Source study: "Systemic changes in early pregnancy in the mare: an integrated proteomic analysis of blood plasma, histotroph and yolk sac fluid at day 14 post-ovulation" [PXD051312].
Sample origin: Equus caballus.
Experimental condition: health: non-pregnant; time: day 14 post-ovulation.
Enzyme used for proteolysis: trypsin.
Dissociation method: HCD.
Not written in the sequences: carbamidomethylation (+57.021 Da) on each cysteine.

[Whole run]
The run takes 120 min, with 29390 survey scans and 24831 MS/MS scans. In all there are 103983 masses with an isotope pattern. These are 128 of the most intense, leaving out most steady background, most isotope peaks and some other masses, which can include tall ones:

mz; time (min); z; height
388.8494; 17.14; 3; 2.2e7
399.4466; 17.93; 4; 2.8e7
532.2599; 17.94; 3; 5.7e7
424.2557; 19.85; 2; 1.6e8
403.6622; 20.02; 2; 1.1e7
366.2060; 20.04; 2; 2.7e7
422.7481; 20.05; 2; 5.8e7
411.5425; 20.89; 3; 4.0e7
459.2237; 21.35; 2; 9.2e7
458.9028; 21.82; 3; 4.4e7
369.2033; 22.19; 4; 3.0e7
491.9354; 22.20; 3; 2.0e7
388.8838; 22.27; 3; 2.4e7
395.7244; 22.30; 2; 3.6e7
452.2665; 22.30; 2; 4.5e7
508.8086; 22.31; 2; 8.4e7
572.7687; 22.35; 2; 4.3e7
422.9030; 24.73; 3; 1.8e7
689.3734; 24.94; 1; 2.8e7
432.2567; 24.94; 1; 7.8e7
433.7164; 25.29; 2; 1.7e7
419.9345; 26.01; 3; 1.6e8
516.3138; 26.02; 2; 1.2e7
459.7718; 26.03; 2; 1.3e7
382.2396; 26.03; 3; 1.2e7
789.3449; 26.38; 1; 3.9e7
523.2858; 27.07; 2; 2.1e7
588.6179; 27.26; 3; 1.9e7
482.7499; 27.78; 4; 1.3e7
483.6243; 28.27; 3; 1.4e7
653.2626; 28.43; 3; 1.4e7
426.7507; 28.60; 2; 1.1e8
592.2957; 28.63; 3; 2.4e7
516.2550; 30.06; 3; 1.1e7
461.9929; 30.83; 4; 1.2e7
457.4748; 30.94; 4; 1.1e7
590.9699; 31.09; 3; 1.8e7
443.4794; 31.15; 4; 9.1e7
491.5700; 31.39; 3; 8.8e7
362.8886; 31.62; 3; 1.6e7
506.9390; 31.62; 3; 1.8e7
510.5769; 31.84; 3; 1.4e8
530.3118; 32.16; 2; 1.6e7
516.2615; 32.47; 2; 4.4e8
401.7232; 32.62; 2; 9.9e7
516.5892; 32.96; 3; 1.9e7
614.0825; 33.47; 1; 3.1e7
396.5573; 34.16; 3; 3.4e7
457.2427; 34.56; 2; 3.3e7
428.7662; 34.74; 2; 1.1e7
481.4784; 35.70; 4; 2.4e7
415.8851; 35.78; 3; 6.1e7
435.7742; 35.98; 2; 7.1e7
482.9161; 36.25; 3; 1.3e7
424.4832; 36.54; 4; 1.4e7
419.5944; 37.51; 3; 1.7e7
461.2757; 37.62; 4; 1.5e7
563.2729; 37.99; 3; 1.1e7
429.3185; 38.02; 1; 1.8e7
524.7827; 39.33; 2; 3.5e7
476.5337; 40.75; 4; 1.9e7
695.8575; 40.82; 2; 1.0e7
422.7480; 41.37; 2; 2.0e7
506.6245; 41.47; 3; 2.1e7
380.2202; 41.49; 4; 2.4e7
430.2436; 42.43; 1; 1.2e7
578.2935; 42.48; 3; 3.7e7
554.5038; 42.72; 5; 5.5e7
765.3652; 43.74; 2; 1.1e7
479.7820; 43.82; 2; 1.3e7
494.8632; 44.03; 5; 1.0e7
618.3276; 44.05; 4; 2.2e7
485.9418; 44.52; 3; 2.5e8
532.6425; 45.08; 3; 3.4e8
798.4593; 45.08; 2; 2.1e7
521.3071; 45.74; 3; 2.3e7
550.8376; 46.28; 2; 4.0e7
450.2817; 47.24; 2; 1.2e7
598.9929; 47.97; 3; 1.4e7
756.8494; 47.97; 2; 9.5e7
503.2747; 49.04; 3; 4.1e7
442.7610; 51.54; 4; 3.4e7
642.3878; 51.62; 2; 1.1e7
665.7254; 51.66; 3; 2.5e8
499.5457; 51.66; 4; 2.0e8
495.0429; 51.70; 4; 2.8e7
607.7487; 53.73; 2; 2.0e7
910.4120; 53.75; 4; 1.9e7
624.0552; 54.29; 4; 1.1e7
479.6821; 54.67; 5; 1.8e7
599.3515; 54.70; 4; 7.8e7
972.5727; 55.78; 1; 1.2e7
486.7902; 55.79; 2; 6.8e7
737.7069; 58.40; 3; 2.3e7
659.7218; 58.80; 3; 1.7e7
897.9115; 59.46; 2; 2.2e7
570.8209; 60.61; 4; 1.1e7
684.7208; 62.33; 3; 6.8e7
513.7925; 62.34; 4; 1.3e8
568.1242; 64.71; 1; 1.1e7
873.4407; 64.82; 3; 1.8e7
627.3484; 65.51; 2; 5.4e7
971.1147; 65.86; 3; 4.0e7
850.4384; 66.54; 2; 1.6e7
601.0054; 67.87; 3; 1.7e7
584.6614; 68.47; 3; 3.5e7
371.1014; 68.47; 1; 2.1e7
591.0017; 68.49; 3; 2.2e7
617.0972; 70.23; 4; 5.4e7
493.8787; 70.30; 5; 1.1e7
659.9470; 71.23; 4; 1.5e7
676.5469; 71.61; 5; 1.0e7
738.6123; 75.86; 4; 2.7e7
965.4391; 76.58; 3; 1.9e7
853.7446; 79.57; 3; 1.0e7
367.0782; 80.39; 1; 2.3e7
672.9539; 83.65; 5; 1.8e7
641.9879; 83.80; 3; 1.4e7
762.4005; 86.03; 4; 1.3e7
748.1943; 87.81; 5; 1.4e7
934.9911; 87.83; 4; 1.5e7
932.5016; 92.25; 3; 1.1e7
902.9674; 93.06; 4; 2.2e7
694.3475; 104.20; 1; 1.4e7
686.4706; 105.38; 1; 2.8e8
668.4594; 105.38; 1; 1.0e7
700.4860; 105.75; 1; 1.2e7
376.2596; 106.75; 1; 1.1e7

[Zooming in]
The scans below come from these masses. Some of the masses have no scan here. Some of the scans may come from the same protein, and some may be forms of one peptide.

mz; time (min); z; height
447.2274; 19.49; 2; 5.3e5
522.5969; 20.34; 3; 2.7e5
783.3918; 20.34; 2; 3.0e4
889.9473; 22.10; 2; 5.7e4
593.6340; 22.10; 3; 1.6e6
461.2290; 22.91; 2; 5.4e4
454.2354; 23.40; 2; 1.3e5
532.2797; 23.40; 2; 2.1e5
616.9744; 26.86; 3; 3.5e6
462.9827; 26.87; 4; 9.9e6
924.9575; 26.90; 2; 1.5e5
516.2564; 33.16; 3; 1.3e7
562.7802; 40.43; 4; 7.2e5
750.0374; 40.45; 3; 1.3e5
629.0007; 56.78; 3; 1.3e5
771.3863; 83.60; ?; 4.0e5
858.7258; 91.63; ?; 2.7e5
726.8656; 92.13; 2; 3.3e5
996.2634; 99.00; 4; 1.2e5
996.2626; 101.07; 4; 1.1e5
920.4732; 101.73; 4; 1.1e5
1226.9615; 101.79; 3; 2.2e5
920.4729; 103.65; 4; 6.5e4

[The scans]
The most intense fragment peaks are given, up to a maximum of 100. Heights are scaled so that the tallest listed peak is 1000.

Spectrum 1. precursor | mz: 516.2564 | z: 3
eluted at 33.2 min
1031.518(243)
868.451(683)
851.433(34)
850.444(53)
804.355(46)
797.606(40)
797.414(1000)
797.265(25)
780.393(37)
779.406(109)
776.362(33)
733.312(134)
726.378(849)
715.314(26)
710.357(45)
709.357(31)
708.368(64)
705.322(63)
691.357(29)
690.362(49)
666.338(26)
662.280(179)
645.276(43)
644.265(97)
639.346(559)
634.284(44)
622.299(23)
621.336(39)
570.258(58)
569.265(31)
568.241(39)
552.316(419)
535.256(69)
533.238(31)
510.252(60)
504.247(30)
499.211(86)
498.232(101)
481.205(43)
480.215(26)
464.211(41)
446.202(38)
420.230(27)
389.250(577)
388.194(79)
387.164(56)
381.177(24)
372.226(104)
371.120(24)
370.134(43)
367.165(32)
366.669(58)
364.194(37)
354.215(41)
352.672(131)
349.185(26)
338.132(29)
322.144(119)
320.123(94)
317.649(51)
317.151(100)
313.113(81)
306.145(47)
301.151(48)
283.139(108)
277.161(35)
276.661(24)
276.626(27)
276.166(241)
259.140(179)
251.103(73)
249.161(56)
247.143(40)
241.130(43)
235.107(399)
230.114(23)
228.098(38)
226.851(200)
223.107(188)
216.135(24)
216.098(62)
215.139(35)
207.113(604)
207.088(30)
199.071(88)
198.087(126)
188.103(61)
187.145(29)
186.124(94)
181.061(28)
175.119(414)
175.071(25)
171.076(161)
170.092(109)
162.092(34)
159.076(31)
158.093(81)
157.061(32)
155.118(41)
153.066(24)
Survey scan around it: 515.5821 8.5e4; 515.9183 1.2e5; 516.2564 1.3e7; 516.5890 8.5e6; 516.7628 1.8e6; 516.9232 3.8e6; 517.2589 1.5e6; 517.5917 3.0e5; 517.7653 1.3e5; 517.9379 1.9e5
Assigned peaks: 175.119 -> y1 +R; 276.166 -> y2 +T; 389.250 -> y3 +L; 552.316 -> y4 +Y; 276.661 -> y4^2; 639.346 -> y5 +S; 726.378 -> y6 +S; 797.414 -> y7 +A; 868.451 -> y8 +A; 1031.518 -> y9 +Y; 666.338 -> y12^2 +N(deam)GK; 216.098 -> b2 +QS; 158.093 -> y1-NH3; 259.140 -> y2-NH3; 372.226 -> y3-NH3; 186.124 -> y3-H2O^2; 621.336 -> y5-H2O; 708.368 -> y6-H2O; 709.357 -> y6-NH3; 779.406 -> y7-H2O; 780.393 -> y7-NH3; 850.444 -> y8-H2O; 851.433 -> y8-NH3; 198.087 -> b2-H2O; 199.071 -> b2-NH3; 313.113 -> b3-H2O; 370.134 -> b4-H2O; 371.120 -> b4-NH3; 499.211 -> b5-NH3; 662.280 -> b6-NH3; 733.312 -> b7-NH3; 366.669 -> b7-H2O^2; 367.165 -> b7-NH3^2; 804.355 -> b8-NH3; 188.103 -> a2; 510.252 -> prec-H2O^3; 157.061 -> int SS-H2O; 159.076 -> int AS; 175.071 -> int SS; 187.145 -> int LT-CO; 207.113 -> int YA-CO; 215.139 -> int LT; 223.107 -> int SY-CO; 230.114 -> int AAS; 235.107 -> int YA; 251.103 -> int SY; 301.151 -> int N(deam)GK; 306.145 -> int YAA; 320.123 -> int SSY-H2O; 338.132 -> int SSY; 349.185 -> int GKY; 464.211 -> int N(deam)GKY
Peptide: QSN(deam)GKYAASSYLTR
Probability: 0.75
Competing matches: anything else, 0.25
Protein: Immmunoglobulin lambda light chain variable region (IGL, A0A0A1E6K4), if the peptide is right

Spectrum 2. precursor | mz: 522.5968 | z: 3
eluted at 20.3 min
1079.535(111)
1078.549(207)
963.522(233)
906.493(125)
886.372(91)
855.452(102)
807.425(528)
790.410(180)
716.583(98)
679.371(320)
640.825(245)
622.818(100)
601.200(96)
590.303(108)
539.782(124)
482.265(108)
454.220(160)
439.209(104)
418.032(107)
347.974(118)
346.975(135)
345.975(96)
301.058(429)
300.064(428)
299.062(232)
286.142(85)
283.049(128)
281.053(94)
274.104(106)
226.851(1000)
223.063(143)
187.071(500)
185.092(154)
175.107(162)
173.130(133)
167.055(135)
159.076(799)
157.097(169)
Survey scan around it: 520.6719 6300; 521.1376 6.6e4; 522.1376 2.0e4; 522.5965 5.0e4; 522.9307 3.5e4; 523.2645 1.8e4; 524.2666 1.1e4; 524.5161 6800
Assigned peaks: 679.371 -> y6; 807.425 -> y7 +Q; 906.493 -> y8 +V; 963.522 -> y9 +G; 482.265 -> y9^2; 1078.549 -> y10 +D; 539.782 -> y10^2; 590.303 -> y11^2 +T; 640.825 -> y12^2 +T; 187.071 -> b2 +DA; 286.142 -> b3 +V; 790.410 -> y7-NH3; 159.076 -> a2; 157.097 -> int GV; 274.104 -> int TDG
Peptide: DAVTTDGVQTTRSSK
Probability: 0.99
Protein: Immmunoglobulin lambda light chain variable region (IGL, A0A0A1E6K4)

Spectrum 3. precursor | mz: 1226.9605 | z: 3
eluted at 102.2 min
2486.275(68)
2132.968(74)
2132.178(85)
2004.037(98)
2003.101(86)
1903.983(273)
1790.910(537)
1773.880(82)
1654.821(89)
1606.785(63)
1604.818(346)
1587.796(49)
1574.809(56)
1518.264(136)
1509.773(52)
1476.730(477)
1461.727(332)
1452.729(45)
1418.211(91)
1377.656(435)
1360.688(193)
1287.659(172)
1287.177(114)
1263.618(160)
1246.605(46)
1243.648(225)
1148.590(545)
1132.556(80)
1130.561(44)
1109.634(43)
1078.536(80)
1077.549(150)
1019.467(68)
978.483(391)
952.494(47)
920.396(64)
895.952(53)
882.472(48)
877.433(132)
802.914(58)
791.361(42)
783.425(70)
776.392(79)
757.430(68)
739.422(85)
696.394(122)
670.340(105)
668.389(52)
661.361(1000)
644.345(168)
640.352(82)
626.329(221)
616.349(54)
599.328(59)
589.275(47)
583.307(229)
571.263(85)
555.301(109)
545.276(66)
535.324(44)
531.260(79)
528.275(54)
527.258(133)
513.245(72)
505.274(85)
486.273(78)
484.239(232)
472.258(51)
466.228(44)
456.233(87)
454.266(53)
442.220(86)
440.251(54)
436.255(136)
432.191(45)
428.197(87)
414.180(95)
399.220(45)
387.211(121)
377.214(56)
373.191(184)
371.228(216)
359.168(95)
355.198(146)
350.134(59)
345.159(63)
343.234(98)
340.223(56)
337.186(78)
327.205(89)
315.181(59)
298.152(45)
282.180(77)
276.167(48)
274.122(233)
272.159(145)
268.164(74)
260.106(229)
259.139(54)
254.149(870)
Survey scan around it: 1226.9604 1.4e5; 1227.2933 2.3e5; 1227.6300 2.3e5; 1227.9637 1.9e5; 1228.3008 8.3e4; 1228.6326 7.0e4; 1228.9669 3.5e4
Assigned peaks: 276.167 -> y2 +TR; 377.214 -> y3 +T; 505.274 -> y4 +Q; 661.361 -> y6 +GV; 776.392 -> y7 +D; 877.433 -> y8 +T; 978.483 -> y9 +T; 1077.549 -> y10 +V; 1148.590 -> y11 +A; 1263.618 -> y12 +D; 1476.730 -> y14 +VN; 1604.818 -> y15 +K; 802.914 -> y15^2; 1790.910 -> y16 +W; 895.952 -> y16^2; 1903.983 -> y17 +I; 952.494 -> y17^2; 2486.275 -> y23; 1243.648 -> y23^2; 1287.177 -> y24^2 +S; 1360.688 -> y25^2 +F; 1418.211 -> y26^2 +D; 1461.727 -> y27^2 +S; 1518.264 -> y28^2 +I; 1574.809 -> y29^2 +L; 1654.821 -> y30^2 +C; 272.159 -> b3 +ATV; 371.228 -> b4 +V; 531.260 -> b5 +C; 644.345 -> b6 +L; 757.430 -> b7 +I; 1377.656 -> b13; 1509.773 -> b28^2; 1587.796 -> b30^2 +GV; 259.139 -> y2-NH3; 1130.561 -> y11-H2O; 1246.605 -> y12-NH3; 1773.880 -> y16-NH3; 1452.729 -> y27-H2O^2; 254.149 -> b3-H2O; 513.245 -> b5-H2O; 626.329 -> b6-H2O; 739.422 -> b7-H2O; 343.234 -> a4; 616.349 -> a6; 260.106 -> int VC; 274.122 -> int CL; 315.181 -> int WK; 350.134 -> int SDF; 355.198 -> int PSGL; 373.191 -> int VCL; 399.220 -> int GLEV; 472.258 -> int VVCL; 484.239 -> int PSGLE; 486.273 -> int VCLI; 583.307 -> int PSGLEV
Peptide: ATVVCLISDFSPSGLEVIWKVNDAVTTDGVQTTR
Probability: 0.99
Protein: Immmunoglobulin lambda light chain variable region (IGL, A0A0A1E6K4)

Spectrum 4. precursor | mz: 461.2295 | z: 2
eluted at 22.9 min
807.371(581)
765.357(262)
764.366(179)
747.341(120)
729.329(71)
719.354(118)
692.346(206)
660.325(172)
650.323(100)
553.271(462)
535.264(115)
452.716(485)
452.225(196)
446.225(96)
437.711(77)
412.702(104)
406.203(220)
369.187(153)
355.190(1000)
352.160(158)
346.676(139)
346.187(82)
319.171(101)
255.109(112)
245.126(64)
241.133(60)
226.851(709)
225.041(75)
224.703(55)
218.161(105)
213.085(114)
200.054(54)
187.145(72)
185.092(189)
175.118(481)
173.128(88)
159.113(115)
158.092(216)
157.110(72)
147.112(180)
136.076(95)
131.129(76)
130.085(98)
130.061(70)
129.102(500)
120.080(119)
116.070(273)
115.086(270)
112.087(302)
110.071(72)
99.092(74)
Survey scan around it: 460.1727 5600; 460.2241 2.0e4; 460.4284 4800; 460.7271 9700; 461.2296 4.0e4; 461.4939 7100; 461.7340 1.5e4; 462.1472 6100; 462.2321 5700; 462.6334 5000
Assigned peaks: 175.118 -> y1 +R; 319.171 -> y3 +GS; 406.203 -> y4 +S; 553.271 -> y5 +F; 355.190 -> y6^2 +R; 412.702 -> y7^2 +D; 213.085 -> b2 +PD; 369.187 -> b3 +R; 747.341 -> b7; 158.092 -> y1-NH3; 245.126 -> y2-NH3; 535.264 -> y5-H2O; 692.346 -> y6-NH3; 346.187 -> y6-H2O^2; 346.676 -> y6-NH3^2; 807.371 -> y7-NH3; 352.160 -> b3-NH3; 729.329 -> b7-H2O; 185.092 -> a2; 452.225 -> prec-H2O^2; 452.716 -> prec-NH3^2; 112.087 -> imm(R-NH3); 120.080 -> imm(F)
Peptide: PDRFSGSR
Probability: 0.99
Protein: a variant or close relative of Immmunoglobulin lambda light chain variable region (IGL, A0A0A1E6K4)

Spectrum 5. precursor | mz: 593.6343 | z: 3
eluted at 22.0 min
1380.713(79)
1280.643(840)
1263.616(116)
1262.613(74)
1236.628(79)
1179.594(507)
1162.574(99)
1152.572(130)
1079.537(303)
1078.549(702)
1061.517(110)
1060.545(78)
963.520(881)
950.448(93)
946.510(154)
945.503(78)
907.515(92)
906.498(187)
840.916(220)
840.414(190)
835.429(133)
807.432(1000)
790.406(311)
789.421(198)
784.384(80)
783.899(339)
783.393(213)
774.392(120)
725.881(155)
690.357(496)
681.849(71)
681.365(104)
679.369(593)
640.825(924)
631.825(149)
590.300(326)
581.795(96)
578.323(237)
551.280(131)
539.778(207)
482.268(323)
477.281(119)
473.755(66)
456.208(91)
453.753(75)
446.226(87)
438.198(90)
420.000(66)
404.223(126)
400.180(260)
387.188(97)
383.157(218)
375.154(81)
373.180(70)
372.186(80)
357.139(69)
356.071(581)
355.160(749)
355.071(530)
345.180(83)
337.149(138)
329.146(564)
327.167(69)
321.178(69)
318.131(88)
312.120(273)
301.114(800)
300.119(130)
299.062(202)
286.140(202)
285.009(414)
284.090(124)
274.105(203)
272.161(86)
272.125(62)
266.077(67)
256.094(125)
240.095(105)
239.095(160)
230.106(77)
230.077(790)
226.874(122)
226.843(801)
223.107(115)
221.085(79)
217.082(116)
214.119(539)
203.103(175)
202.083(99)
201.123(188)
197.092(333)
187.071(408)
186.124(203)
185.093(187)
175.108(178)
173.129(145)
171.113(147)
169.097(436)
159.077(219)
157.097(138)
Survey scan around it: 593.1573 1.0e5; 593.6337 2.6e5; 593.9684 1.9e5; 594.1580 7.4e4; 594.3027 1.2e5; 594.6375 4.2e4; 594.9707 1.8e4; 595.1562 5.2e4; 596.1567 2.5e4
Against scan 2, this peptide measures about 213.11 Da heavier. Recurring here: scan 2's y7, y8, y9, y9^2, y10, y10^2, y11^2 and y12^2. Shifted by that mass: scan 2's b2 to 400.180 (b4 here).
Assigned peaks: 321.178 -> y3 +SSK; 477.281 -> y4 +R; 578.323 -> y5 +T; 679.369 -> y6 +T; 807.432 -> y7 +Q; 404.223 -> y7^2; 906.498 -> y8 +V; 453.753 -> y8^2; 963.520 -> y9 +G; 482.268 -> y9^2; 1078.549 -> y10 +D; 539.778 -> y10^2; 1179.594 -> y11 +T; 590.300 -> y11^2; 1280.643 -> y12 +T; 640.825 -> y12^2; 690.357 -> y13^2 +V; 725.881 -> y14^2 +A; 783.393 -> y15^2 +D; 840.414 -> y16^2 +N; 214.119 -> b2 +VN; 329.146 -> b3 +D; 400.180 -> b4 +A; 789.421 -> y7-H2O; 790.406 -> y7-NH3; 945.503 -> y9-H2O; 473.755 -> y9-NH3^2; 1060.545 -> y10-H2O; 1061.517 -> y10-NH3; 1162.574 -> y11-NH3; 581.795 -> y11-NH3^2; 1263.616 -> y12-NH3; 631.825 -> y12-H2O^2; 681.849 -> y13-NH3^2; 774.392 -> y15-H2O^2; 197.092 -> b2-NH3; 312.120 -> b3-NH3; 383.157 -> b4-NH3; 186.124 -> a2; 372.186 -> a4; 157.097 -> int GV; 159.077 -> int DA-CO; 171.113 -> int AV; 173.129 -> int VT-CO; 175.108 -> int TT-CO; 185.093 -> int TT-H2O; 187.071 -> int DA; 201.123 -> int VT; 202.083 -> int ND-CO; 203.103 -> int TT; 217.082 -> int TD; 230.077 -> int ND; 256.094 -> int TDG-H2O; 272.125 -> int DGV; 272.161 -> int AVT; 274.105 -> int TDG; 286.140 -> int DAV; 300.119 -> int TTD-H2O; 301.114 -> int NDA; 318.131 -> int TTD; 375.154 -> int TTDG; 387.188 -> int DAVT; 783.899 -> y15^2 isotope; 840.916 -> y16^2 isotope
Peptide: VNDAVTTDGVQTTRSSK
Probability: 0.99
Protein: Immmunoglobulin lambda light chain variable region (IGL, A0A0A1E6K4)

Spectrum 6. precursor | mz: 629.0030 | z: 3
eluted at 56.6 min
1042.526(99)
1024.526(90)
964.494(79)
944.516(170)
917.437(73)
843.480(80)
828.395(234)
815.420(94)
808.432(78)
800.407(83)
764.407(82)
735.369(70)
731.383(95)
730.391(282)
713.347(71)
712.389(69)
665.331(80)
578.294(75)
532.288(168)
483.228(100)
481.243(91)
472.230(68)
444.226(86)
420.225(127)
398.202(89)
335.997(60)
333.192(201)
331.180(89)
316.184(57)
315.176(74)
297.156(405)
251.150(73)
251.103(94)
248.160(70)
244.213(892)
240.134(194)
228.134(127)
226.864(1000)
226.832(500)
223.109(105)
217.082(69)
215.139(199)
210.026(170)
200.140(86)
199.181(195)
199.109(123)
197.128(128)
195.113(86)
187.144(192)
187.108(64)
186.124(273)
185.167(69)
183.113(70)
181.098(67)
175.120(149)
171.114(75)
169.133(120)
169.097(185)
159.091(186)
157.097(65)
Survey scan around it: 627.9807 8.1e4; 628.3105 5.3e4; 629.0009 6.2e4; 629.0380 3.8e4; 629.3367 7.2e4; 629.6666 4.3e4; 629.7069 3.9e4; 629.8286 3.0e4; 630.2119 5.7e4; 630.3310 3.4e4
Assigned peaks: 333.192 -> y2 +WK; 532.288 -> y4 +AQ; 315.176 -> y5^2 +P; 730.391 -> y6 +T; 843.480 -> y7 +L; 944.516 -> y8 +T; 186.124 -> b2 +GK; 420.225 -> b4 +YA; 578.294 -> b6 +AS; 665.331 -> b7 +S; 828.395 -> b8 +Y; 1042.526 -> b10 +LT; 444.226 -> y3-NH3; 712.389 -> y6-H2O; 169.097 -> b2-NH3; 331.180 -> b3-H2O; 1024.526 -> b10-H2O; 297.156 -> int PAQ; 398.202 -> int TPAQ; 159.091 -> imm(W)
Peptide: GKYAASSYLTLTPAQWK
Probability: 0.99
Protein: a variant or close relative of Immmunoglobulin lambda light chain variable region (IGL, A0A0A1E6K4)

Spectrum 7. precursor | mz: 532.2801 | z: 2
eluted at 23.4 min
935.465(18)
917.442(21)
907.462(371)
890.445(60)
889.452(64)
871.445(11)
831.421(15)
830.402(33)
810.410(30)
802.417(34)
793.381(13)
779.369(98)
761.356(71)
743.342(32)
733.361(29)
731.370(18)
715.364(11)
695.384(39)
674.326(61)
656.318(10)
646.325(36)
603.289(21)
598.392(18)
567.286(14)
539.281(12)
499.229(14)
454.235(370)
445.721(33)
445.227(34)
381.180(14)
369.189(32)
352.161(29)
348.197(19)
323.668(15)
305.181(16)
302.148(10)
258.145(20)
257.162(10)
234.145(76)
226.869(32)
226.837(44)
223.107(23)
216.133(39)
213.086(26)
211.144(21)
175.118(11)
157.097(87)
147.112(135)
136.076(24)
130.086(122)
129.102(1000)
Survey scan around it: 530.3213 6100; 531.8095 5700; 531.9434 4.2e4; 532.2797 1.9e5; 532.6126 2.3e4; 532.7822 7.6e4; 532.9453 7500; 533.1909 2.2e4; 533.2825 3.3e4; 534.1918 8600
Assigned peaks: 147.112 -> y1 +K; 234.145 -> y2 +S; 305.181 -> y3 +A; 539.281 -> y5 +FS; 695.384 -> y6 +R; 348.197 -> y6^2; 810.410 -> y7 +D; 907.462 -> y8 +P; 454.235 -> y8^2; 157.097 -> b2 +GV; 917.442 -> b9; 130.086 -> y1-NH3; 216.133 -> y2-H2O; 793.381 -> y7-NH3; 889.452 -> y8-H2O; 890.445 -> y8-NH3; 445.227 -> y8-H2O^2; 445.721 -> y8-NH3^2; 129.102 -> a2; 213.086 -> int PD; 369.189 -> int PDR; 603.289 -> int PDRFS; 674.326 -> int PDRFSA
Peptide: GVPDRFSASK
Probability: 0.99
Protein: a variant or close relative of Immmunoglobulin lambda light chain variable region (IGL, A0A0A1E6K4)

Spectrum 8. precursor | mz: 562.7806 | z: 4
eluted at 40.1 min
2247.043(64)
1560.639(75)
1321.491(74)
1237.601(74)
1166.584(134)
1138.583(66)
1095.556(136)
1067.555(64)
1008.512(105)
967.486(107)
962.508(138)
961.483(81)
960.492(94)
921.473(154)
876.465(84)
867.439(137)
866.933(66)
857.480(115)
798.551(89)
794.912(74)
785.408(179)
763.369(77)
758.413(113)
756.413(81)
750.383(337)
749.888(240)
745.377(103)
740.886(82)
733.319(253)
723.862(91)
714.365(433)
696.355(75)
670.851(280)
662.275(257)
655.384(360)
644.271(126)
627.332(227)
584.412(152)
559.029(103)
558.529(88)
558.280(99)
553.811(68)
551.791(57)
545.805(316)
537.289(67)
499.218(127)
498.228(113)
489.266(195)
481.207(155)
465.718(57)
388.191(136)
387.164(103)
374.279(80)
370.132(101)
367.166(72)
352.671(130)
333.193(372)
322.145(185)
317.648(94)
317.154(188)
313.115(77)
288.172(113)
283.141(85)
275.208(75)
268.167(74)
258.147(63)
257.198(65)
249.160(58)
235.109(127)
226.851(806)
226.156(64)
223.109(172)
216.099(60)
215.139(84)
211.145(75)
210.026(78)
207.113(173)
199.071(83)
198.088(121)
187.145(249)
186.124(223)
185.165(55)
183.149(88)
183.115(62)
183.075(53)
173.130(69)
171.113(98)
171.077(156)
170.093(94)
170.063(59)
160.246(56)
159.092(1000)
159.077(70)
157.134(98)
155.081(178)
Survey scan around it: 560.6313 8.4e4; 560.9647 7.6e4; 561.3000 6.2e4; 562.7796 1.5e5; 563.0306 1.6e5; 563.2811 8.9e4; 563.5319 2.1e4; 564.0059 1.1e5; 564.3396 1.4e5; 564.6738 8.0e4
Assigned peaks: 333.193 -> y2 +WK; 876.465 -> y7; 489.266 -> y8^2 +T; 545.805 -> y9^2 +L; 627.332 -> y10^2 +Y; 670.851 -> y11^2 +S; 714.365 -> y12^2 +S; 749.888 -> y13^2 +A; 785.408 -> y14^2 +A; 866.933 -> y15^2 +Y; 216.099 -> b2 +QS; 498.228 -> b10^2; 960.492 -> y8-NH3; 537.289 -> y9-NH3^2; 740.886 -> y13-H2O^2; 1008.512 -> y18-NH3^2; 198.088 -> b2-H2O; 199.071 -> b2-NH3; 313.115 -> b3-H2O; 370.132 -> b4-H2O; 499.218 -> b5-NH3; 662.275 -> b6-NH3; 733.319 -> b7-NH3; 367.166 -> b7-NH3^2; 558.280 -> prec-H2O^4; 558.529 -> prec-NH3^4; 159.092 -> imm(W); 750.383 -> y13^2 isotope
Peptide: QSN(deam)GKYAASSYLTRTSAQWK
Probability: 0.90
Protein: Immmunoglobulin lambda light chain variable region (IGL, A0A0A1E6K4)

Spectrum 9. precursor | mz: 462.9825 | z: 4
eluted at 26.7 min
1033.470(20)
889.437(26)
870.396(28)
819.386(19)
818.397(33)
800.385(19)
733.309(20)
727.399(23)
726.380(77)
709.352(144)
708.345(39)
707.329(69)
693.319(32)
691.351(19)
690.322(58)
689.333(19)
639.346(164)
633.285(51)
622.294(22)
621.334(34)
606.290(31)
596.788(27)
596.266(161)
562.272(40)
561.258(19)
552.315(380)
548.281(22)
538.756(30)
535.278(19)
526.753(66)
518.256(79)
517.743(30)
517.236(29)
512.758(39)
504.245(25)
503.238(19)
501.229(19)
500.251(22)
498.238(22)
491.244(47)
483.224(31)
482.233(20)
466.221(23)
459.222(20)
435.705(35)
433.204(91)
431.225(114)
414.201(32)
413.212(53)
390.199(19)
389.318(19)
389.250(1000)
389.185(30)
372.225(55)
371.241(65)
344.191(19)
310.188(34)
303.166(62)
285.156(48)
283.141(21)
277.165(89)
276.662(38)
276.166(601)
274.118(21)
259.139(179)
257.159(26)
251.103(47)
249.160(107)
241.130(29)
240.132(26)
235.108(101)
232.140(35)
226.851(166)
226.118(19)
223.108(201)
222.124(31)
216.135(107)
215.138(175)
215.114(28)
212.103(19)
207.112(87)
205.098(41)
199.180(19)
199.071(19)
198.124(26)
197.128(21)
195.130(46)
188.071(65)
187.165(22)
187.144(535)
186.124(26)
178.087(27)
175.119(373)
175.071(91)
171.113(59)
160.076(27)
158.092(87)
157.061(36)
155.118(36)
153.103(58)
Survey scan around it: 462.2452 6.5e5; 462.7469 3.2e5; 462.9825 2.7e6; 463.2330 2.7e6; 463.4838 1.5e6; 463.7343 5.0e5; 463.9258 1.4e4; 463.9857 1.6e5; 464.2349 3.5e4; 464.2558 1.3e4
Assigned peaks: 175.119 -> y1 +R; 276.166 -> y2 +T; 389.250 -> y3 +L; 195.130 -> y3^2; 552.315 -> y4 +Y; 276.662 -> y4^2; 639.346 -> y5 +S; 726.380 -> y6 +S; 175.071 -> b2 +SS; 303.166 -> b3 +K; 431.225 -> b4 +Q; 518.256 -> b5 +S; 633.285 -> b6 +N(deam); 818.397 -> b8 +GK; 526.753 -> b10^2 +YA; 562.272 -> b11^2 +A; 433.204 -> b13^3 +SS; 158.092 -> y1-NH3; 259.139 -> y2-NH3; 371.241 -> y3-H2O; 372.225 -> y3-NH3; 186.124 -> y3-H2O^2; 621.334 -> y5-H2O; 709.352 -> y6-NH3; 157.061 -> b2-H2O; 285.156 -> b3-H2O; 413.212 -> b4-H2O; 414.201 -> b4-NH3; 207.112 -> b4-H2O^2; 500.251 -> b5-H2O; 501.229 -> b5-NH3; 800.385 -> b8-H2O; 482.233 -> b9-H2O^2; 517.743 -> b10-H2O^2; 596.788 -> b12-H2O^2; 187.144 -> int LT-CO; 197.128 -> int LT-H2O; 198.124 -> int SK-H2O; 215.138 -> int LT; 216.135 -> int SK; 223.108 -> int SY-CO; 235.108 -> int YA; 251.103 -> int SY; 257.159 -> int KQ; 344.191 -> int SKQ; 459.222 -> int KQSN(deam)
Peptide: SSKQSN(deam)GKYAASSYLTR
Probability: 0.98
Protein: Immmunoglobulin lambda light chain variable region (IGL, A0A0A1E6K4)

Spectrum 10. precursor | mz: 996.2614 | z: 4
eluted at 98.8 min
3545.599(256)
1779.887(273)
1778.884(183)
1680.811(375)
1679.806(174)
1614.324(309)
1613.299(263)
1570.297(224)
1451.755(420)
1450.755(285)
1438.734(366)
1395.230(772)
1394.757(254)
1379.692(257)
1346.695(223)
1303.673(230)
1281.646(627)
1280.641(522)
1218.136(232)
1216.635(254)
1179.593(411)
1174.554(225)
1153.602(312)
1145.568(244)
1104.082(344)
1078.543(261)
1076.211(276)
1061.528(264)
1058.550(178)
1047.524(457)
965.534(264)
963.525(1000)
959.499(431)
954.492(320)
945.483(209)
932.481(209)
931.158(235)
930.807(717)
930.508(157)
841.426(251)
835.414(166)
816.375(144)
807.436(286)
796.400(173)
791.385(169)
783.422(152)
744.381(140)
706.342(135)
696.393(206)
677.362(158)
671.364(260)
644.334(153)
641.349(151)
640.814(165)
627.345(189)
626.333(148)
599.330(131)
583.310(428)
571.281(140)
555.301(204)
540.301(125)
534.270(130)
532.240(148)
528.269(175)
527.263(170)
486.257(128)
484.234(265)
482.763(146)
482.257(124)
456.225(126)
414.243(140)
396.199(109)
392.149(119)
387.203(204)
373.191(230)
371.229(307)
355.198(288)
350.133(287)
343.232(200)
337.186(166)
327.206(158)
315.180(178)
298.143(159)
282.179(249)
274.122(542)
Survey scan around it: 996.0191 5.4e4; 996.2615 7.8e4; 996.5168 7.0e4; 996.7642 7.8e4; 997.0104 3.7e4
Compared with scan 3, this peptide measures about 303.16 Da heavier. Shared peaks include that scan's b4 and b6. Moved by the same mass, divided by the ion's charge: scan 3's y14 to 1779.887 (y17 here), y15^2 to 954.492 (y18^2 here), y16^2 to 1047.524 (y19^2 here), y17^2 to 1104.082 (y20^2 here), y23^2 to 1395.230 (y26^2 here).
Assigned peaks: 807.436 -> y7; 963.525 -> y9 +GV; 482.257 -> y9^2; 1078.543 -> y10 +D; 1179.593 -> y11 +T; 1280.641 -> y12 +T; 640.814 -> y12^2; 1379.692 -> y13 +V; 1450.755 -> y14 +A; 1680.811 -> y16 +N(deam)D; 1779.887 -> y17 +V; 954.492 -> y18^2 +K; 1047.524 -> y19^2 +W; 1104.082 -> y20^2 +I; 1153.602 -> y21^2 +V; 1218.136 -> y22^2 +E; 1346.695 -> y25^2 +SGL; 1395.230 -> y26^2 +P; 1438.734 -> y27^2 +S; 1613.299 -> y30^2 +SDF; 371.229 -> b4; 644.334 -> b6 +CL; 959.499 -> b9 +ISD; 1061.528 -> y10-NH3; 945.483 -> y18-H2O^2; 626.333 -> b6-H2O; 343.232 -> a4; 274.122 -> int CL; 315.180 -> int WK; 350.133 -> int SDF; 355.198 -> int PSGL; 373.191 -> int VCL; 387.203 -> int CLI; 583.310 -> int PSGLEV; 482.763 -> y9^2 isotope; 1281.646 -> y12 isotope; 1451.755 -> y14 isotope
Peptide: ATVVCLISDFSPSGLEVIWKVN(deam)DAVTTDGVQTTRSSK
Probability: 0.90
Protein: Immmunoglobulin lambda light chain variable region (IGL, A0A0A1E6K4)

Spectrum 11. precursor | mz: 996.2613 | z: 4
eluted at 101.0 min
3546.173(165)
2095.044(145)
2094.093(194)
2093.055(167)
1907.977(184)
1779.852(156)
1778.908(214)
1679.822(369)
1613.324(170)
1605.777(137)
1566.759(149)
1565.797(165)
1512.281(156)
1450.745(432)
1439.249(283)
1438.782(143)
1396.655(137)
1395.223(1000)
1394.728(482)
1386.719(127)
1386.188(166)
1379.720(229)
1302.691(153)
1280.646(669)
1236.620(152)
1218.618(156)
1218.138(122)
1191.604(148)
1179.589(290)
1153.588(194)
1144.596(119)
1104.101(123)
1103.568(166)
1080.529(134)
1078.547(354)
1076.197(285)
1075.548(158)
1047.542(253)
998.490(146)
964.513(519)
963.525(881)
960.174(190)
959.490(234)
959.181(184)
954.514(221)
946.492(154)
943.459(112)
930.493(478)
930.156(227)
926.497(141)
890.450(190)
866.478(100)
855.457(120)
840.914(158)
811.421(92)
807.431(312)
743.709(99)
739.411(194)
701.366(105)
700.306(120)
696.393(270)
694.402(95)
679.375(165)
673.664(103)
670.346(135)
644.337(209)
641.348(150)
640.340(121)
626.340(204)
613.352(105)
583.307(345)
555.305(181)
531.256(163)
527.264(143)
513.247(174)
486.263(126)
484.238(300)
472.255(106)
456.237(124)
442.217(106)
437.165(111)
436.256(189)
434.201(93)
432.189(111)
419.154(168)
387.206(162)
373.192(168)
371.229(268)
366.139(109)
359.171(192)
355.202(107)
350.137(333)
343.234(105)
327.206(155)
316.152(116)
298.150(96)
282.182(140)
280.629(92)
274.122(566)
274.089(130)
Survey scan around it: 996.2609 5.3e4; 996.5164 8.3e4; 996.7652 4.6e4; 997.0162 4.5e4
The same precursor as scan 10, but 2 min later. Shared peaks include that scan's y13, y14, y17, y19^2, y21^2, y22^2, y26^2 and y30^2.
Assigned peaks: 679.375 -> y6; 807.431 -> y7 +Q; 963.525 -> y9 +GV; 1078.547 -> y10 +D; 1179.589 -> y11 +T; 1280.646 -> y12 +T; 1379.720 -> y13 +V; 1450.745 -> y14 +A; 1565.797 -> y15 +D; 840.914 -> y16^2 +N(deam); 1779.852 -> y17 +V; 890.450 -> y17^2; 1907.977 -> y18 +K; 1047.542 -> y19^2 +W; 1153.588 -> y21^2 +VI; 1218.138 -> y22^2 +E; 1395.223 -> y26^2; 930.493 -> y26^3; 1512.281 -> y28^2 +FS; 1613.324 -> y30^2 +SD; 371.229 -> b4; 531.256 -> b5 +C; 644.337 -> b6 +L; 959.490 -> b9 +ISD; 946.492 -> y9-NH3; 1144.596 -> y21-H2O^2; 1386.188 -> y26-H2O^2; 1386.719 -> y26-NH3^2; 513.247 -> b5-H2O; 626.340 -> b6-H2O; 739.411 -> b7-H2O; 343.234 -> a4; 274.122 -> int CL; 316.152 -> int ISD; 350.137 -> int SDF; 355.202 -> int PSGL; 373.192 -> int VCL; 387.206 -> int CLI; 437.165 -> int SDFS; 484.238 -> int PSGLE; 583.307 -> int PSGLEV
Peptide: ATVVCLISDFSPSGLEVIWKVN(deam)DAVTTDGVQTTRSSK
Probability: 0.55
Competing matches: ATVVCLISDFSPSGLEVIWKVNDAVTTDGVQTTRSSK via the M+1 peak, 0.20; anything else, 0.25
Protein: Immmunoglobulin lambda light chain variable region (IGL, A0A0A1E6K4), if the peptide is right

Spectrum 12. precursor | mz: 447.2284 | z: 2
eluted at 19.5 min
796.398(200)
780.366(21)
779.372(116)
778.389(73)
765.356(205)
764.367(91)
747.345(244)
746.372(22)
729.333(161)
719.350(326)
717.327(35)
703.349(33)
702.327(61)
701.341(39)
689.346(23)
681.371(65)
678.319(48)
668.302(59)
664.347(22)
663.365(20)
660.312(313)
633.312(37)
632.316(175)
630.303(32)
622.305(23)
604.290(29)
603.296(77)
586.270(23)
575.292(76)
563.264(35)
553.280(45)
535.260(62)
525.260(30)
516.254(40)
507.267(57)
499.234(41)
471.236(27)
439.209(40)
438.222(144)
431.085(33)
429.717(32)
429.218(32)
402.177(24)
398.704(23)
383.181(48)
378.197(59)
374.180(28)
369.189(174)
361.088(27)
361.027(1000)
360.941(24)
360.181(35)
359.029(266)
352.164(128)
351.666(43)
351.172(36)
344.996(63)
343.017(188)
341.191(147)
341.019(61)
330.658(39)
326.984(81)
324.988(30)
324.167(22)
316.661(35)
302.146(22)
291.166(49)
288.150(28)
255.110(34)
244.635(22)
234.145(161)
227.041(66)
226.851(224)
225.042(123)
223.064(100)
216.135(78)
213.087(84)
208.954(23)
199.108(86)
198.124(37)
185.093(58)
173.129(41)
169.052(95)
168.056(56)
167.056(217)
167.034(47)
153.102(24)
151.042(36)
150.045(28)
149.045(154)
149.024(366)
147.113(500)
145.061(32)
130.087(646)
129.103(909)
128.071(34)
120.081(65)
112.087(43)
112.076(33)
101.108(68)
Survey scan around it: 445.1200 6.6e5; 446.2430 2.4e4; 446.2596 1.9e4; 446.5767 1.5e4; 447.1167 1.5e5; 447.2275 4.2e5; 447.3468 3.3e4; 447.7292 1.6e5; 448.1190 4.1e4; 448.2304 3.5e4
Assigned peaks: 147.113 -> y1 +K; 234.145 -> y2 +S; 291.166 -> y3 +G; 378.197 -> y4 +S; 525.260 -> y5 +F; 681.371 -> y6 +R; 341.191 -> y6^2; 796.398 -> y7 +D; 398.704 -> y7^2; 213.087 -> b2 +PD; 369.189 -> b3 +R; 516.254 -> b4 +F; 603.296 -> b5 +S; 302.146 -> b5^2; 660.312 -> b6 +G; 330.658 -> b6^2; 747.345 -> b7 +S; 374.180 -> b7^2; 129.103 -> y1-H2O; 130.087 -> y1-NH3; 216.135 -> y2-H2O; 360.181 -> y4-H2O; 663.365 -> y6-H2O; 664.347 -> y6-NH3; 778.389 -> y7-H2O; 779.372 -> y7-NH3; 351.172 -> b3-H2O; 352.164 -> b3-NH3; 499.234 -> b4-NH3; 586.270 -> b5-NH3; 729.333 -> b7-H2O; 185.093 -> a2; 575.292 -> a5; 632.316 -> a6; 719.350 -> a7; 438.222 -> prec-H2O^2; 101.108 -> imm(K); 112.087 -> imm(R-NH3); 120.081 -> imm(F)
Peptide: PDRFSGSK
Probability: 0.99
Protein: Immmunoglobulin lambda light chain variable region (IGL, A0A0A1E6K4)

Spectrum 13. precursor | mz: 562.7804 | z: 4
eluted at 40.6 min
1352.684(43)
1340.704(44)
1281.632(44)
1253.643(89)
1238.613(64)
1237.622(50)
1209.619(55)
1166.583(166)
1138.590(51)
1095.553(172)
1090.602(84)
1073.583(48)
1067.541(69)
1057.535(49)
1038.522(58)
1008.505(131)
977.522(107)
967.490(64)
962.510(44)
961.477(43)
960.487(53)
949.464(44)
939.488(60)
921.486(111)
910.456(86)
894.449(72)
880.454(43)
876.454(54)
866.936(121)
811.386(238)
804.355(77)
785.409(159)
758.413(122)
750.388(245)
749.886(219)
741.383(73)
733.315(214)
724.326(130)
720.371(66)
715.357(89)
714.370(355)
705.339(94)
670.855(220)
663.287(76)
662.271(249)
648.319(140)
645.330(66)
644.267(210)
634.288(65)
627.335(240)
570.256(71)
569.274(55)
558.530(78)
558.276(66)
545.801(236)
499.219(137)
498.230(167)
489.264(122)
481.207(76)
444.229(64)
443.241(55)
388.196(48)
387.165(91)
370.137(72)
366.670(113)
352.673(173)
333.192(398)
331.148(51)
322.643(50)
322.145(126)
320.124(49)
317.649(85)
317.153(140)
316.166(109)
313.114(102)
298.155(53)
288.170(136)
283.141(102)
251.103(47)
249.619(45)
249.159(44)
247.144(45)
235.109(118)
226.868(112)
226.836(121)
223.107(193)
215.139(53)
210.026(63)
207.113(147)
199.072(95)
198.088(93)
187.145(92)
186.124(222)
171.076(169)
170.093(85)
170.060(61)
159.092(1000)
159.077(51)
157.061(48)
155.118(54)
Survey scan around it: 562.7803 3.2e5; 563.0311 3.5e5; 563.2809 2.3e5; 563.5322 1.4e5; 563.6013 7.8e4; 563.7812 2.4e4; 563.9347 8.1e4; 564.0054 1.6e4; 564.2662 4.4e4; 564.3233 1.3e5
Assigned peaks: 333.192 -> y2 +WK; 720.371 -> y6; 876.454 -> y7 +R; 977.522 -> y8 +T; 489.264 -> y8^2; 1090.602 -> y9 +L; 545.801 -> y9^2; 1253.643 -> y10 +Y; 627.335 -> y10^2; 1340.704 -> y11 +S; 670.855 -> y11^2; 714.370 -> y12^2 +S; 749.886 -> y13^2 +A; 785.409 -> y14^2 +A; 866.936 -> y15^2 +Y; 498.230 -> b10^2; 894.449 -> b17^2; 316.166 -> y2-NH3; 443.241 -> y3-H2O; 444.229 -> y3-NH3; 960.487 -> y8-NH3; 1073.583 -> y9-NH3; 741.383 -> y13-NH3^2; 1008.505 -> y18-NH3^2; 198.088 -> b2-H2O; 199.072 -> b2-NH3; 313.114 -> b3-H2O; 370.137 -> b4-H2O; 499.219 -> b5-NH3; 249.619 -> b5-H2O^2; 662.271 -> b6-NH3; 331.148 -> b6-H2O^2; 733.315 -> b7-NH3; 366.670 -> b7-H2O^2; 804.355 -> b8-NH3; 949.464 -> b18-H2O^2; 558.276 -> prec-H2O^4; 558.530 -> prec-NH3^4; 159.077 -> int AS; 186.124 -> int GK; 187.145 -> int LT-CO; 207.113 -> int YA-CO; 215.139 -> int LT; 223.107 -> int SY-CO; 235.109 -> int YA; 251.103 -> int SY; 159.092 -> imm(W); 750.388 -> y13^2 isotope
Peptide: QSN(deam)GKYAASSYLTRTSAQWK
Probability: 0.50
Competing matches: anything else, 0.50
Protein: Immmunoglobulin lambda light chain variable region (IGL, A0A0A1E6K4), if the peptide is right

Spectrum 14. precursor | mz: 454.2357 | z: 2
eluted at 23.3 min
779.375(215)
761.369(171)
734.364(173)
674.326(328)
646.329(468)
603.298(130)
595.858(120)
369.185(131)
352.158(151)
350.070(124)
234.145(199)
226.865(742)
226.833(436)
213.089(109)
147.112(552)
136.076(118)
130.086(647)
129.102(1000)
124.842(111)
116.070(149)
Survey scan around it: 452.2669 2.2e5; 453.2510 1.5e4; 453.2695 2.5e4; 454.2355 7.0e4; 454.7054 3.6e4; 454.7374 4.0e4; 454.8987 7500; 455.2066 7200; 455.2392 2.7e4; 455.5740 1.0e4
Against scan 7, this peptide measures about 156.09 Da lighter. The two peak together, so the shorter may have broken off the longer in the ion source. Shared peaks include scan 7's y1 and y2. Moved by the same mass: scan 7's b9 to 761.369 (b7 here).
Assigned peaks: 147.112 -> y1 +K; 234.145 -> y2 +S; 213.089 -> b2 +PD; 369.185 -> b3 +R; 603.298 -> b5 +FS; 674.326 -> b6 +A; 761.369 -> b7 +S; 129.102 -> y1-H2O; 130.086 -> y1-NH3; 352.158 -> b3-NH3; 646.329 -> a6
Peptide: PDRFSASK
Probability: 0.99
Protein: a variant or close relative of Immmunoglobulin lambda light chain variable region (IGL, A0A0A1E6K4)

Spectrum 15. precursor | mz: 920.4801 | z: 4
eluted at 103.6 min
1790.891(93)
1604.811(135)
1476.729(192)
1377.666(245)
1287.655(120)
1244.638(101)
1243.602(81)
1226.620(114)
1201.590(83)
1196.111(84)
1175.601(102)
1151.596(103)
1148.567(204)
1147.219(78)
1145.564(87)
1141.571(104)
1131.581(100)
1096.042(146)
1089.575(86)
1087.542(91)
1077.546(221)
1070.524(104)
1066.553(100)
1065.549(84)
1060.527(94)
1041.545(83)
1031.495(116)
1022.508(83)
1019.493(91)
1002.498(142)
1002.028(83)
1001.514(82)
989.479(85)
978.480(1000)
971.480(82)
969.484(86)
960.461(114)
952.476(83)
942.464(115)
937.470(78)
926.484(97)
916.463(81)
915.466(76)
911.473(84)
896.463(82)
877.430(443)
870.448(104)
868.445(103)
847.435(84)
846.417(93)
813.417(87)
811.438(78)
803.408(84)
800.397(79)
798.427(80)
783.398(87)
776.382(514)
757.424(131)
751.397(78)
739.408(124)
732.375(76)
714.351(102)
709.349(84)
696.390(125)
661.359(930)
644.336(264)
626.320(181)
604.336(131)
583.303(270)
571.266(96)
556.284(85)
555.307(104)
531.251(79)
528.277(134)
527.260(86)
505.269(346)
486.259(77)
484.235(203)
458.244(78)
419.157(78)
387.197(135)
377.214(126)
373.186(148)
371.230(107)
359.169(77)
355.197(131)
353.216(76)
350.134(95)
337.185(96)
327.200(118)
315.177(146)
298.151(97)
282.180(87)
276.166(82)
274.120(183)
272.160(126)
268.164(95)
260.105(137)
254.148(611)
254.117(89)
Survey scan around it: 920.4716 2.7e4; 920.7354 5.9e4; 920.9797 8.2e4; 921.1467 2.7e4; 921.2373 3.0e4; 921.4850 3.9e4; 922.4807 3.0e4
The same neutral mass as scan 3, at another charge. The peaks in common include that scan's y7, y8, y9, y10, y11, y14, y15 and y16.
Assigned peaks: 276.166 -> y2 +TR; 377.214 -> y3 +T; 505.269 -> y4 +Q; 604.336 -> y5 +V; 661.359 -> y6 +G; 776.382 -> y7 +D; 877.430 -> y8 +T; 978.480 -> y9 +T; 1077.546 -> y10 +V; 1148.567 -> y11 +A; 1476.729 -> y14 +VND; 1604.811 -> y15 +K; 1790.891 -> y16 +W; 1002.028 -> y18^2 +VI; 1066.553 -> y19^2 +E; 272.160 -> b3 +ATV; 371.230 -> b4 +V; 531.251 -> b5 +C; 644.336 -> b6 +L; 757.424 -> b7 +I; 1377.666 -> b13; 1151.596 -> b21^2; 960.461 -> y9-H2O; 1060.527 -> y10-NH3; 254.148 -> b3-H2O; 353.216 -> b4-H2O; 626.320 -> b6-H2O; 739.408 -> b7-H2O; 260.105 -> int VC; 274.120 -> int CL; 315.177 -> int WK; 350.134 -> int SDF; 355.197 -> int PSGL; 373.186 -> int VCL; 484.235 -> int PSGLE; 528.277 -> int EVIW; 583.303 -> int PSGLEV
Peptide: ATVVCLISDFSPSGLEVIWKVNDAVTTDGVQTTR
Probability: 0.90
Protein: Immmunoglobulin lambda light chain variable region (IGL, A0A0A1E6K4)

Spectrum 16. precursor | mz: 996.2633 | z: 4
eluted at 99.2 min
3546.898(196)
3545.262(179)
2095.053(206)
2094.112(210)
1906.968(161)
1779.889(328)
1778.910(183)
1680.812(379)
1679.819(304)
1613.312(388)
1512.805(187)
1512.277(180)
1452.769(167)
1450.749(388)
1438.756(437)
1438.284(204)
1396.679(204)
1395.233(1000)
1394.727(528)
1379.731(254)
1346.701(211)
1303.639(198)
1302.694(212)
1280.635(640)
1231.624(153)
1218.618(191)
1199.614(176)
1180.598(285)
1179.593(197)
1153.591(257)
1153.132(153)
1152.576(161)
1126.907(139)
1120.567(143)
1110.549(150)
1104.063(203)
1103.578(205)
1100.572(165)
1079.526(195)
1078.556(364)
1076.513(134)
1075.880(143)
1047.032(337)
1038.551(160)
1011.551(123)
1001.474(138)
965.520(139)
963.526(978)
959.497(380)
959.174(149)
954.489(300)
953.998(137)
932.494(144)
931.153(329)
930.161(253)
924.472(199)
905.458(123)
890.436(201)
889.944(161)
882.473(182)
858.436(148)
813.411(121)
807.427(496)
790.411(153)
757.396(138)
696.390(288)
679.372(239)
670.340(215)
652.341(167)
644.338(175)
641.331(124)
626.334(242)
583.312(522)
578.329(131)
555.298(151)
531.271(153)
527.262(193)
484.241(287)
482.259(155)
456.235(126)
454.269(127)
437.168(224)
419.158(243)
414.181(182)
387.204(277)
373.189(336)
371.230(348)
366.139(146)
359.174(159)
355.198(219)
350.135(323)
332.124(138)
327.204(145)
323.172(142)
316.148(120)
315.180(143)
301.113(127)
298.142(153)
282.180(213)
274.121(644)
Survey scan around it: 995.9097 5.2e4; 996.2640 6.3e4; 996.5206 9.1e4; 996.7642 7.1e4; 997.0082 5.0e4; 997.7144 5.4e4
Assigned peaks: 578.329 -> y5; 679.372 -> y6 +T; 807.427 -> y7 +Q; 963.526 -> y9 +GV; 482.259 -> y9^2; 1078.556 -> y10 +D; 1179.593 -> y11 +T; 1280.635 -> y12 +T; 1379.731 -> y13 +V; 1450.749 -> y14 +A; 1679.819 -> y16 +ND; 1778.910 -> y17 +V; 889.944 -> y17^2; 1906.968 -> y18 +K; 953.998 -> y18^2; 1047.032 -> y19^2 +W; 1103.578 -> y20^2 +I; 1153.132 -> y21^2 +V; 1302.694 -> y24^2 +GLE; 1394.727 -> y26^2 +PS; 930.161 -> y26^3; 959.174 -> y27^3 +S; 371.230 -> b4; 644.338 -> b6 +CL; 959.497 -> b9 +ISD; 790.411 -> y7-NH3; 531.271 -> y10-NH3^2; 626.334 -> b6-H2O; 1199.614 -> b22-H2O^2; 298.142 -> int ISD-H2O; 301.113 -> int NDA; 316.148 -> int ISD; 332.124 -> int SDF-H2O; 350.135 -> int SDF; 355.198 -> int PSGL; 359.174 -> int VVC; 373.189 -> int VCL; 387.204 -> int CLI; 437.168 -> int SDFS; 484.241 -> int PSGLE; 583.312 -> int PSGLEV; 1180.598 -> y11 isotope; 1395.233 -> y26^2 isotope; 1680.812 -> y16 isotope
Peptide: ATVVCLISDFSPSGLEVIWKVNDAVTTDGVQTTRSSK via the M+1 peak
Probability: 0.95
Protein: Immmunoglobulin lambda light chain variable region (IGL, A0A0A1E6K4)

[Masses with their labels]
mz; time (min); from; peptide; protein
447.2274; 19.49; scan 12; PDRFSGSK; IGL
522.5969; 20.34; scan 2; DAVTTDGVQTTRSSK; IGL
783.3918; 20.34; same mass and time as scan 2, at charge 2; DAVTTDGVQTTRSSK; IGL
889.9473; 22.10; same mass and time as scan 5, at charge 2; VNDAVTTDGVQTTRSSK; IGL
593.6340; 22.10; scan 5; VNDAVTTDGVQTTRSSK; IGL
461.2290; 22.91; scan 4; PDRFSGSR; a variant or close relative of IGL
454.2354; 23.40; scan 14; PDRFSASK; a variant or close relative of IGL
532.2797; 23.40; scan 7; GVPDRFSASK; a variant or close relative of IGL
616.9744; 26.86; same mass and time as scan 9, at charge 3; SSKQSN(deam)GKYAASSYLTR; IGL
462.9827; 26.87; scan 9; SSKQSN(deam)GKYAASSYLTR; IGL
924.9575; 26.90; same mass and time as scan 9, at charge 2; SSKQSN(deam)GKYAASSYLTR; IGL
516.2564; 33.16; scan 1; QSN(deam)GKYAASSYLTR (uncertain); IGL, if the peptide is right
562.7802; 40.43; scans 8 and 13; QSN(deam)GKYAASSYLTRTSAQWK; IGL
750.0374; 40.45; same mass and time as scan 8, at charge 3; QSN(deam)GKYAASSYLTRTSAQWK; IGL
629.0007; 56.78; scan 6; GKYAASSYLTLTPAQWK; a variant or close relative of IGL
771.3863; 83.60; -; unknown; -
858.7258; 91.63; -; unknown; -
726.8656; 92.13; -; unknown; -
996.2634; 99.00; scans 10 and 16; ATVVCLISDFSPSGLEVIWKVNDAVTTDGVQTTRSSK via the M+1 peak; IGL
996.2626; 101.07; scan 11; ATVVCLISDFSPSGLEVIWKVN(deam)DAVTTDGVQTTRSSK (uncertain); IGL, if the peptide is right
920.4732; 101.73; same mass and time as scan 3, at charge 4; ATVVCLISDFSPSGLEVIWKVNDAVTTDGVQTTR; IGL
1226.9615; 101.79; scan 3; ATVVCLISDFSPSGLEVIWKVNDAVTTDGVQTTR; IGL
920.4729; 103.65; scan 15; ATVVCLISDFSPSGLEVIWKVNDAVTTDGVQTTR; IGL

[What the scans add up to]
- Scans 2, 3, 4, 5, 6, 7, 8, 9, 10, 12, 14, 15 and 16: 11 peptides of Immmunoglobulin lambda light chain variable region (IGL, A0A0A1E6K4) or of its close relatives. Scans 1, 11 and 13 may belong here too.